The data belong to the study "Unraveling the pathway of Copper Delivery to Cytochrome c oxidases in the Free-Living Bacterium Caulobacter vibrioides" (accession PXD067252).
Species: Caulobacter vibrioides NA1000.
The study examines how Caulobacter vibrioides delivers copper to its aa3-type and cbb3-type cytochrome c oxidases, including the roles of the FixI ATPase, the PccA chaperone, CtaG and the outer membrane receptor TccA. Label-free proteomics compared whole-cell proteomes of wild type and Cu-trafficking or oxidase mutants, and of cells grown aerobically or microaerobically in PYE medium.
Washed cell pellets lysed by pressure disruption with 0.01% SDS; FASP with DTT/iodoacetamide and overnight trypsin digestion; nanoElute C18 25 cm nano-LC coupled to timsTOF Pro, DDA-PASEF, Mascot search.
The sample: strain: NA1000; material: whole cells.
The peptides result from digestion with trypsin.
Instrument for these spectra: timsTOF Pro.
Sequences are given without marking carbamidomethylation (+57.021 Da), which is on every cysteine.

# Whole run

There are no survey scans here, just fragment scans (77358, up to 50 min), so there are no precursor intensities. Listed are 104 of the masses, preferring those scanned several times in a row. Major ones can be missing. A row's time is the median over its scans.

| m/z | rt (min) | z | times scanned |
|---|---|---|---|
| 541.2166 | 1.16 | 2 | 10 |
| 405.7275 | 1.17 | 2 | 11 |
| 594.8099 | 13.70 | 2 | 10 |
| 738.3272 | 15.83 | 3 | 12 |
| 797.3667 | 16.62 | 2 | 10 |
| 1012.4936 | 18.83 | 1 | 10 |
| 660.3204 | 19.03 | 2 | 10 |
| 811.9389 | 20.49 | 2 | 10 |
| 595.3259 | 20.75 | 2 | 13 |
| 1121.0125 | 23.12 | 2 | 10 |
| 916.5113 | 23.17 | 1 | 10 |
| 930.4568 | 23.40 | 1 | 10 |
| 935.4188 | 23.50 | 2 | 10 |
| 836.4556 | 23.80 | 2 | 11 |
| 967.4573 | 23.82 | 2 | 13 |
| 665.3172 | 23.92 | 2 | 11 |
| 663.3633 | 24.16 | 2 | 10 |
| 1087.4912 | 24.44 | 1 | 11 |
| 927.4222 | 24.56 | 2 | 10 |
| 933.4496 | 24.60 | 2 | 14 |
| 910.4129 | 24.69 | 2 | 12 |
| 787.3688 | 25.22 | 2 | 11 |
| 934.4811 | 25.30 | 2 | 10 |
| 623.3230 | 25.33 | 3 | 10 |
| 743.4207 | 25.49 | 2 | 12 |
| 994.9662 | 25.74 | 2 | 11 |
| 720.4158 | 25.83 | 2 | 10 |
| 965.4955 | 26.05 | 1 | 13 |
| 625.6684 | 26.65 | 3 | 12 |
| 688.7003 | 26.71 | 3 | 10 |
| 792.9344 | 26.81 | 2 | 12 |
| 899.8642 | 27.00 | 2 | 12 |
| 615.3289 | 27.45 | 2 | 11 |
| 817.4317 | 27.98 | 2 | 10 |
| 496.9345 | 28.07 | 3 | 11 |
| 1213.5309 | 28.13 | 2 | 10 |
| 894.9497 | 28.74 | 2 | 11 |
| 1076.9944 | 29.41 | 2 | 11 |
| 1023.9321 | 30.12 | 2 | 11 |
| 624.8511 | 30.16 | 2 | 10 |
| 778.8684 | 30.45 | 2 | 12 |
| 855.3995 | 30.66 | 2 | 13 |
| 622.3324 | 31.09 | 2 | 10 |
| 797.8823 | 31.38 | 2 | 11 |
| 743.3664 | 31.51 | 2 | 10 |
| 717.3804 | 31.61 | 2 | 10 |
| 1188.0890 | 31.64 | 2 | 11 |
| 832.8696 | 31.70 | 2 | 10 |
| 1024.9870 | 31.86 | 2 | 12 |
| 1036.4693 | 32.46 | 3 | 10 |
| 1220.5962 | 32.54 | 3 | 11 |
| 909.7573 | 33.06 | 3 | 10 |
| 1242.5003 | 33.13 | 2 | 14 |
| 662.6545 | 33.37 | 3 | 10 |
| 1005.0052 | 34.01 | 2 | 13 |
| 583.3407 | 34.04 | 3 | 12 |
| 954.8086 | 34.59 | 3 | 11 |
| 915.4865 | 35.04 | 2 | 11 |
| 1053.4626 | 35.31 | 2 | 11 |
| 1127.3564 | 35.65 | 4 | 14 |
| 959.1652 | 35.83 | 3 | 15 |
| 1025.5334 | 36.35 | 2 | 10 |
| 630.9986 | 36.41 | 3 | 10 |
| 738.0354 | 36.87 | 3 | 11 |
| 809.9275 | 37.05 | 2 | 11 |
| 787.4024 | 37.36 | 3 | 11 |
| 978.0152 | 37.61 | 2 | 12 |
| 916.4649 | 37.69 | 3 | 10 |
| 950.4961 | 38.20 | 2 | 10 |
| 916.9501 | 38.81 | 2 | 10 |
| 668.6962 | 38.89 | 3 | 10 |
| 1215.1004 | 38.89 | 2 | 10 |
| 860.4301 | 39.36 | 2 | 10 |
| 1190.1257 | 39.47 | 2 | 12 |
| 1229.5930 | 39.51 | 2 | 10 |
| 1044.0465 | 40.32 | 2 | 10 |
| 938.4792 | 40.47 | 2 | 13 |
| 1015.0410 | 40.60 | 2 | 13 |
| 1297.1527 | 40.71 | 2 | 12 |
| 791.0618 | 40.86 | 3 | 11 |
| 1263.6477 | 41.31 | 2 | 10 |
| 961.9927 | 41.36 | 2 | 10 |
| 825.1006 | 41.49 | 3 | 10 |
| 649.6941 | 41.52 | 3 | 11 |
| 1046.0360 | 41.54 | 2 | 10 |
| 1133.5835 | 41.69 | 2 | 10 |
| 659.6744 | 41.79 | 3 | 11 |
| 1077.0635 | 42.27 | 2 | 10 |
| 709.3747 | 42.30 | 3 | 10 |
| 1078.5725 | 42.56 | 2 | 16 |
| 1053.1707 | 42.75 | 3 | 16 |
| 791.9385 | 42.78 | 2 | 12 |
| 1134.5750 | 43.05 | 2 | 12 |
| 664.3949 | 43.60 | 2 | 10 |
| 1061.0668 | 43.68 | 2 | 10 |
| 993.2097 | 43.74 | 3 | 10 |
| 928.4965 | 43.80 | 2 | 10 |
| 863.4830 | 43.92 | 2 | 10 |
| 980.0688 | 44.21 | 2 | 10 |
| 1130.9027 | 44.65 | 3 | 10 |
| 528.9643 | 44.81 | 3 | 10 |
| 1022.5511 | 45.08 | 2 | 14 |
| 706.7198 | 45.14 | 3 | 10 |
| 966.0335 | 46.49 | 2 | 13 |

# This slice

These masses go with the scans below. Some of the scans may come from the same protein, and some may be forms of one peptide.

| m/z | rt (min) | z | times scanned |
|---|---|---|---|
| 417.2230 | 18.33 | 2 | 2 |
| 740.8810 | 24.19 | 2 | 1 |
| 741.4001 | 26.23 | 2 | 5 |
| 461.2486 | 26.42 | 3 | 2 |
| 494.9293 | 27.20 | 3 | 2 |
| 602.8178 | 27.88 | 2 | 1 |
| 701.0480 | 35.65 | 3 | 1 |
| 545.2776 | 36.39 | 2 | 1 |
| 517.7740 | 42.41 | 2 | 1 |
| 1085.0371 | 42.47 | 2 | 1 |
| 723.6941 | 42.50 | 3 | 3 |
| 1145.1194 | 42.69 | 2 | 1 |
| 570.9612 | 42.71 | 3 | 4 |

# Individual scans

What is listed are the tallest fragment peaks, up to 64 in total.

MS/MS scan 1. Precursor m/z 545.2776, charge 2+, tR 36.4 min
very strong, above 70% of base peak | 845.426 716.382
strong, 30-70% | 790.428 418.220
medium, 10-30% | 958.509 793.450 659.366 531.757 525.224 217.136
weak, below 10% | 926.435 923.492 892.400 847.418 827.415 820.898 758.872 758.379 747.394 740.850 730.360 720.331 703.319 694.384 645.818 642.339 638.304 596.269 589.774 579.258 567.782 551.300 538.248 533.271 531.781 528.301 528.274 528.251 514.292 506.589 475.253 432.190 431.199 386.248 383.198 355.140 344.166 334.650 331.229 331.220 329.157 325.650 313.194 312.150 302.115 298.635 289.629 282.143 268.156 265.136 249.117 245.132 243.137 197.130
Peak labels: [(418.22, "y3 +GWR"), (659.37, "y5 +LQ"), (716.38, "y6 +G"), (845.43, "y7 +E"), (958.51, "y8 +L"), (245.13, "b2 +ML"), (431.20, "b4 +EG"), (642.34, "y5-NH3"), (827.42, "y7-H2O"), (217.14, "a2")]
Candidates, best first: {"MLEGLQGWR": "very strong, 99%"}

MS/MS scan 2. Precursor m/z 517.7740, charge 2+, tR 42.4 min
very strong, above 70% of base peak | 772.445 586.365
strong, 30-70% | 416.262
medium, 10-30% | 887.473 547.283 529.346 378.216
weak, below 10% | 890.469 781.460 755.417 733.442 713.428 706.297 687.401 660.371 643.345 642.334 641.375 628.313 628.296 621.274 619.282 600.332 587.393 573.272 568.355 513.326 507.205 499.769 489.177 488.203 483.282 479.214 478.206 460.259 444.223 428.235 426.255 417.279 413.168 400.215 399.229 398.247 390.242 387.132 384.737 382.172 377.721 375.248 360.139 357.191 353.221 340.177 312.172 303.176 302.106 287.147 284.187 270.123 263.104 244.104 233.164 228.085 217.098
Peak labels: [(303.18, "y3 +AGR"), (416.26, "y4 +L"), (529.35, "y5 +L"), (586.37, "y6 +G"), (772.45, "y7 +W"), (887.47, "y8 +D"), (263.10, "b2 +FD"), (619.28, "b5 +WGL"), (399.23, "y4-NH3"), (755.42, "y7-NH3"), (378.22, "y7-NH3²⁺"), (357.19, "internal WGL")]
Candidates, best first: {"FDWGLLAGR": "very strong, 99%"}

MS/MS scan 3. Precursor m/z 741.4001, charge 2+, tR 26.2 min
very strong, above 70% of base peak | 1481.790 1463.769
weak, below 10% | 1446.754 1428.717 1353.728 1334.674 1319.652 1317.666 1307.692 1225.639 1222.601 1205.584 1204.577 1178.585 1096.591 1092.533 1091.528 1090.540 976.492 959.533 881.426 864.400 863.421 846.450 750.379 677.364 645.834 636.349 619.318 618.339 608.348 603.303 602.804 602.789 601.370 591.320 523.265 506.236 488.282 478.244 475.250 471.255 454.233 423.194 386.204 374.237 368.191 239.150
Peak labels: [(374.24, "y3 +NLK"), (488.28, "y4 +N"), (601.37, "y5 +L"), (846.45, "y7 +NM"), (959.53, "y8 +L"), (1096.59, "y9 +H"), (1225.64, "y10 +E"), (1353.73, "y11 +K"), (677.36, "y11²⁺"), (386.20, "b3 +QKE"), (523.27, "b4 +H"), (636.35, "b5 +L"), (750.38, "b6 +N"), (881.43, "b7 +M"), (1222.60, "b10 +LNN"), (471.26, "y4-NH3"), (239.15, "b2-H2O"), (368.19, "b3-H2O"), (506.24, "b4-NH3"), (618.34, "b5-H2O"), (619.32, "b5-NH3"), (863.42, "b7-H2O"), (864.40, "b7-NH3"), (976.49, "b8-H2O"), (1090.54, "b9-H2O"), (1091.53, "b9-NH3"), (1204.58, "b10-H2O"), (1205.58, "b10-NH3"), (602.80, "b10-H2O²⁺"), (1317.67, "b11-H2O"), (608.35, "a5"), (1481.79, "precursor"), (603.30, "b10-H2O²⁺ iso1"), (1092.53, "b9-NH3 iso1")]
Candidates, best first: {"QKEHLNMLNNLK": "very strong, 99%"}

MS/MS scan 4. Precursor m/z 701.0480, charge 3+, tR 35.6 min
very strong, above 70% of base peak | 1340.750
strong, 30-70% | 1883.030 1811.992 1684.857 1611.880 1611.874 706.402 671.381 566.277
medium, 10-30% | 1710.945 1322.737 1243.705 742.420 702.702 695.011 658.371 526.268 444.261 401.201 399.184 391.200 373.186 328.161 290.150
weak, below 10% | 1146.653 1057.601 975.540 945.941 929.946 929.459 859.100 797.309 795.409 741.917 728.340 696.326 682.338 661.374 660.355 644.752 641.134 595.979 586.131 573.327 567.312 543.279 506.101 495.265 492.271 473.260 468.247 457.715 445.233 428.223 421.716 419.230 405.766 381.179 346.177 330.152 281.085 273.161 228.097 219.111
Peak labels: [(1057.60, "y9"), (1243.71, "y11 +VS"), (1340.75, "y12 +P"), (706.40, "y13²⁺ +A"), (741.92, "y14²⁺ +A"), (1611.87, "y15 +E"), (1710.95, "y16 +V"), (1811.99, "y17 +T"), (1883.03, "y18 +A"), (219.11, "b2 +AF"), (290.15, "b3 +A"), (391.20, "b4 +T"), (405.77, "y7-NH3²⁺"), (1322.74, "y12-H2O"), (373.19, "b4-H2O"), (419.23, "internal FATV")]
Candidates, best first: {"AFATVEAAPVSDDQAVILKR": "strong, 90%"}

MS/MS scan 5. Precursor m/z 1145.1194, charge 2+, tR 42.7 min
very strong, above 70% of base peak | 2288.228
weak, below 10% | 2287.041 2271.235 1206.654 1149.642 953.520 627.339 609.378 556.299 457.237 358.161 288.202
Peak labels: none
Candidates, best first: not identified
Several fragments fit a peptide of similar m/z: DIEVVAINDLGPVETNAHLLR (2+, m/z 1144.62): y2 288.20, b3 358.16, b5 556.30, b6 627.34, y8 953.52, y10 1149.64, y11 1206.65

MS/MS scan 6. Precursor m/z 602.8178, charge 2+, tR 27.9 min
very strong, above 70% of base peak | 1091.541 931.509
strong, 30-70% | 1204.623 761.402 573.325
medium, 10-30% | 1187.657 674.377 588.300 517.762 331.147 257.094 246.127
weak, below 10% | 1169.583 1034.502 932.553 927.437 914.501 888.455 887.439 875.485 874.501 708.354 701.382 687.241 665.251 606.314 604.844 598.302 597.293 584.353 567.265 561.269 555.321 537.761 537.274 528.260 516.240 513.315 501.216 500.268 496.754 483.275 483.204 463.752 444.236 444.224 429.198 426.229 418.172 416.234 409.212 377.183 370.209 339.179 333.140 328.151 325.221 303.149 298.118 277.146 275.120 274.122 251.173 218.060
Peak labels: [(573.33, "y5"), (674.38, "y6 +T"), (761.40, "y7 +S"), (874.50, "y8 +L"), (931.51, "y9 +G"), (1091.54, "y10 +C"), (274.12, "b2 +IC"), (331.15, "b3 +G"), (444.22, "b4 +L"), (555.32, "y5-H2O"), (537.27, "y10-H2O²⁺"), (537.76, "y10-NH3²⁺"), (246.13, "a2"), (303.15, "a3"), (416.23, "a4"), (1204.62, "precursor"), (218.06, "internal CG"), (328.15, "internal TPE"), (429.20, "internal TPET")]
Candidates, best first: {"ICGLSTPETVK": "very strong, 99%"}

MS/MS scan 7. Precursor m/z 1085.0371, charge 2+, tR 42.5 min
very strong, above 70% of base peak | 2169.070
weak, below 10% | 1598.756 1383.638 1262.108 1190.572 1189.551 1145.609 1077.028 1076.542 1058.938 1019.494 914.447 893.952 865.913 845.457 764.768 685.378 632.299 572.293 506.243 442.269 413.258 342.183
Peak labels: [(506.24, "y4"), (1189.55, "y11"), (1383.64, "y13 +GH"), (914.45, "y17²⁺"), (342.18, "b3 +MPI"), (572.29, "b5 +VM"), (685.38, "b6 +I"), (1076.54, "precursor-NH3²⁺"), (2169.07, "precursor")]
Candidates, best first: {"MPIVMITGHGDIPMAVEAMR": "strong, 90%"}

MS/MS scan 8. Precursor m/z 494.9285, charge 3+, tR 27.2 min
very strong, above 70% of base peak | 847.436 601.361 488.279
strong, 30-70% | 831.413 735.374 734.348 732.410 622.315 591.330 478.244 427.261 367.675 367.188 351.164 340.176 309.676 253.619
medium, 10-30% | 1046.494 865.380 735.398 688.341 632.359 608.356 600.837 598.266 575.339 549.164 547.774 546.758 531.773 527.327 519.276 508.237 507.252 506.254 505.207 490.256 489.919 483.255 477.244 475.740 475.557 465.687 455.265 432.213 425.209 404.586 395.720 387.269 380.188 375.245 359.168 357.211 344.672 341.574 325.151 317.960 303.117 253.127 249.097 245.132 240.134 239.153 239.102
Compared with scan 3, this peptide measures about 0.98 Da heavier. The peaks in common include that scan's y4 and y5. Moved by the same mass: scan 3's y7 to 847.44.
Peak labels: [(488.28, "y4"), (601.36, "y5 +L"), (732.41, "y6 +M"), (847.44, "y7 +N[Deamidated]"), (357.21, "y3-NH3"), (239.15, "b2-H2O"), (240.13, "b2-NH3"), (253.13, "b4-H2O²⁺"), (253.62, "b4-NH3²⁺"), (309.68, "b5-H2O²⁺"), (734.35, "b6-NH3"), (367.19, "b6-H2O²⁺"), (367.68, "b6-NH3²⁺"), (865.38, "b7-NH3"), (546.76, "b9-NH3²⁺")]
Candidates, best first: {"QKEHLN[Deamidated]MLNNLK": "moderate, 75%"}

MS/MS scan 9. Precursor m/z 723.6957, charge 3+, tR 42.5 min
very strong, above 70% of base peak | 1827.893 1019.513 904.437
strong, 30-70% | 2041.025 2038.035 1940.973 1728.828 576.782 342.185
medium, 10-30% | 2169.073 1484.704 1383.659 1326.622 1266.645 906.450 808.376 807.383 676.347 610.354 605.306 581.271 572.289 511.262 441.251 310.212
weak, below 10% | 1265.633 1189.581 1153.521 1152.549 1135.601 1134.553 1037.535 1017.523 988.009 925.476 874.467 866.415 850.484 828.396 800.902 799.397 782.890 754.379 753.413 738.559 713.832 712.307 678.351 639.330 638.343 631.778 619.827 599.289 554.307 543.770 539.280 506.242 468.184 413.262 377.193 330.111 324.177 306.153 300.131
Same neutral mass as scan 7, in a different charge state and at about the same time. Recurring here: that scan's b3, b5, y4 and y13.
Peak labels: [(306.15, "y2 +MR"), (377.19, "y3 +A"), (506.24, "y4 +E"), (605.31, "y5 +V"), (676.35, "y6 +A"), (807.38, "y7 +M"), (904.44, "y8 +P"), (1017.52, "y9 +I"), (1189.58, "y11 +GD"), (1326.62, "y12 +H"), (1383.66, "y13 +G"), (1484.70, "y14 +T"), (799.40, "y15²⁺ +I"), (1728.83, "y16 +M"), (1827.89, "y17 +V"), (1940.97, "y18 +I"), (2038.04, "y19 +P"), (1019.51, "y19²⁺"), (342.19, "b3 +MPI"), (441.25, "b4 +V"), (572.29, "b5 +M"), (1037.54, "b10"), (1152.55, "b11 +D"), (576.78, "b11²⁺"), (1265.63, "b12 +I"), (782.89, "b15²⁺ +PMA"), (324.18, "b3-H2O"), (1134.55, "b11-H2O"), (413.26, "a4"), (2169.07, "precursor"), (310.21, "internal PIV"), (599.29, "internal PMAVEA")]
Candidates, best first: {"MPIVMITGHGDIPMAVEAMR": "very strong, 99%"}

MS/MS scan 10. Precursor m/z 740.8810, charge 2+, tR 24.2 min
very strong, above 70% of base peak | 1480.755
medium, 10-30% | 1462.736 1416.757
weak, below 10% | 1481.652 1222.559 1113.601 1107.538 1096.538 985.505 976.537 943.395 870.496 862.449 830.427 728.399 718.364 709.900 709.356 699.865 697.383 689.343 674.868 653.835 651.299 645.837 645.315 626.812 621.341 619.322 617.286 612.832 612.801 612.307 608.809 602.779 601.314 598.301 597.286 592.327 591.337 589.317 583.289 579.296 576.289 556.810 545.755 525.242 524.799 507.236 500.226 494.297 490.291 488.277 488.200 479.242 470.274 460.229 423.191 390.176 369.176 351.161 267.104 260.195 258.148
Peak labels: [(260.20, "y2 +LK"), (488.28, "y4 +NN"), (862.45, "y7 +NM[Oxidation]L"), (369.18, "b3 +[Gln->pyro-Glu]-QKE"), (619.32, "b5 +HL"), (1107.54, "b9"), (470.27, "y4-H2O"), (612.31, "y10-H2O²⁺"), (612.80, "y10-NH3²⁺"), (351.16, "b3-H2O"), (601.31, "b5-H2O"), (545.76, "b9-NH3²⁺"), (602.78, "b10-NH3²⁺"), (1480.76, "precursor")]
Candidates, best first: {"[Gln->pyro-Glu]-QKEHLNM[Oxidation]LNNLK": "strong, 90%"}

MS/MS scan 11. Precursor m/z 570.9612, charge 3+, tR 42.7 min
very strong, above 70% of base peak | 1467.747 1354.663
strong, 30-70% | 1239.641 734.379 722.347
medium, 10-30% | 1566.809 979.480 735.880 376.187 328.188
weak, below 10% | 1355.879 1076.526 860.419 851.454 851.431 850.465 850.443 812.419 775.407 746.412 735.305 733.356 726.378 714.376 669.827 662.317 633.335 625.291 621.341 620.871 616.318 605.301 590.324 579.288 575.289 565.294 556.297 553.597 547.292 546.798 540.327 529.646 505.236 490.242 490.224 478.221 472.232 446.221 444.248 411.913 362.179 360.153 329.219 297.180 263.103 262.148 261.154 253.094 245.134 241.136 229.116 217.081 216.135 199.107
Peak labels: [(262.15, "y2 +SR"), (478.22, "y4 +SE"), (625.29, "y5 +F"), (722.35, "y6 +P"), (850.44, "y7 +K"), (979.48, "y8 +E"), (490.24, "y8²⁺"), (546.80, "y9²⁺ +L"), (1239.64, "y10 +F"), (1354.66, "y11 +D"), (1467.75, "y12 +I"), (734.38, "y12²⁺"), (1566.81, "y13 +V"), (812.42, "y14²⁺ +G"), (472.23, "b5"), (775.41, "y13-NH3²⁺"), (714.38, "b7-H2O"), (216.14, "a3"), (565.29, "precursor-NH3³⁺"), (217.08, "internal SE"), (229.12, "internal ID"), (263.10, "internal DF"), (328.19, "internal VID"), (376.19, "internal IDF")]
Candidates, best first: {"SGVIDFLEKPFSESR": "very strong, 99%"}

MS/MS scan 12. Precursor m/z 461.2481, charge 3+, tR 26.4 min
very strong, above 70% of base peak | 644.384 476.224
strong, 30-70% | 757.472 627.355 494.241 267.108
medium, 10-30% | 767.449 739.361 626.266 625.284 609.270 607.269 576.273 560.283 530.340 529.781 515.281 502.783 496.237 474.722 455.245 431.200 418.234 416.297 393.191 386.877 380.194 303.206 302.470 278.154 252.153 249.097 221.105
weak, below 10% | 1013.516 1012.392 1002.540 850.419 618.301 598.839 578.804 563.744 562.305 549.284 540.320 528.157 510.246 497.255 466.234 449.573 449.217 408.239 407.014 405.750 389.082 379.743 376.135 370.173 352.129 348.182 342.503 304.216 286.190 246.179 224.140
Peak labels: [(416.30, "y3 +LKR"), (530.34, "y4 +N"), (644.38, "y5 +N"), (757.47, "y6 +L"), (1002.54, "y8 +NM"), (418.23, "y10³⁺ +HL"), (267.11, "b2 +EH"), (380.19, "b3 +L"), (494.24, "b4 +N"), (625.28, "b5 +M"), (286.19, "y2-NH3"), (627.36, "y5-NH3"), (249.10, "b2-H2O"), (476.22, "b4-H2O"), (607.27, "b5-H2O"), (474.72, "b8-H2O²⁺"), (455.25, "precursor-H2O³⁺"), (496.24, "internal HLNM")]
Candidates, best first: {"EHLNMLNNLKR": "very strong, 99%"}

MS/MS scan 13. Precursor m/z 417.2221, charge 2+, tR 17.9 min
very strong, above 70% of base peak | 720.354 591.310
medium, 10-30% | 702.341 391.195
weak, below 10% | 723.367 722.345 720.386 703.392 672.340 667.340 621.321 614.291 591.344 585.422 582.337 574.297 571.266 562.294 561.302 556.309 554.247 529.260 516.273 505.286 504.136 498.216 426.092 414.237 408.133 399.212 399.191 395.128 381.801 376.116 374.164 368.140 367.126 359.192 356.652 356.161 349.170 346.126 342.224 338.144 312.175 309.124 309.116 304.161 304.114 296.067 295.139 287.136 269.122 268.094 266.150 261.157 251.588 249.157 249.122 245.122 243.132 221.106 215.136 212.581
Peak labels: [(304.16, "y2 +ER"), (391.20, "y3 +S"), (591.31, "y5 +SL"), (720.35, "y6 +E"), (243.13, "b2 +IE"), (287.14, "y2-NH3"), (374.16, "y3-NH3"), (702.34, "y6-H2O"), (215.14, "a2")]
Candidates, best first: {"IESLSER": "strong, 85%"}

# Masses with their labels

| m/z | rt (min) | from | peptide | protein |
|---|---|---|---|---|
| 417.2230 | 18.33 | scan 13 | IESLSER | fixJ |
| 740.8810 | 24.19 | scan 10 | [Gln->pyro-Glu]-QKEHLNM[Oxidation]LNNLK | Sec translocon accessory complex subunit YajC (A0A0H3CB17) |
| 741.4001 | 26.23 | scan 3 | QKEHLNMLNNLK | Sec translocon accessory complex subunit YajC (A0A0H3CB17) |
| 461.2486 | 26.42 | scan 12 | EHLNMLNNLKR | Sec translocon accessory complex subunit YajC (A0A0H3CB17) |
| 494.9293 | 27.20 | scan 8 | QKEHLN[Deamidated]MLNNLK (uncertain) | Sec translocon accessory complex subunit YajC (A0A0H3CB17), if the peptide is right |
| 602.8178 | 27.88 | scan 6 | ICGLSTPETVK | trpF |
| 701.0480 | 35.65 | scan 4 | AFATVEAAPVSDDQAVILKR | fixJ |
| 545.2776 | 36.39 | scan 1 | MLEGLQGWR | ispDF |
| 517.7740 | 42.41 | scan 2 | FDWGLLAGR | trpF |
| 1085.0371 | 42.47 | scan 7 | MPIVMITGHGDIPMAVEAMR | fixJ |
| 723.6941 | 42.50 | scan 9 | MPIVMITGHGDIPMAVEAMR | fixJ |
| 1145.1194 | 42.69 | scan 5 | no label | - |
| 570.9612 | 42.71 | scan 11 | SGVIDFLEKPFSESR | fixJ |

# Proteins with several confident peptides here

- Scans 2 and 6: 2 peptides of N-(5'-phosphoribosyl)anthranilate isomerase (trpF, P12289). These scans cover residues 10-20 and 152-160 of its 219 residues.
- Scans 3, 10 and 12: 2 peptides of Sec translocon accessory complex subunit YajC (CCNA_02071, A0A0H3CB17). These scans cover residues 35-47 of its 103 residues. Scan 8 may belong here too.
- Scans 4, 7, 9, 11 and 13: 4 peptides of Two-component response regulator FixJ (fixJ, A0A0H3C6K9). These scans cover residues 77-111 and 119-145 of its 202 residues.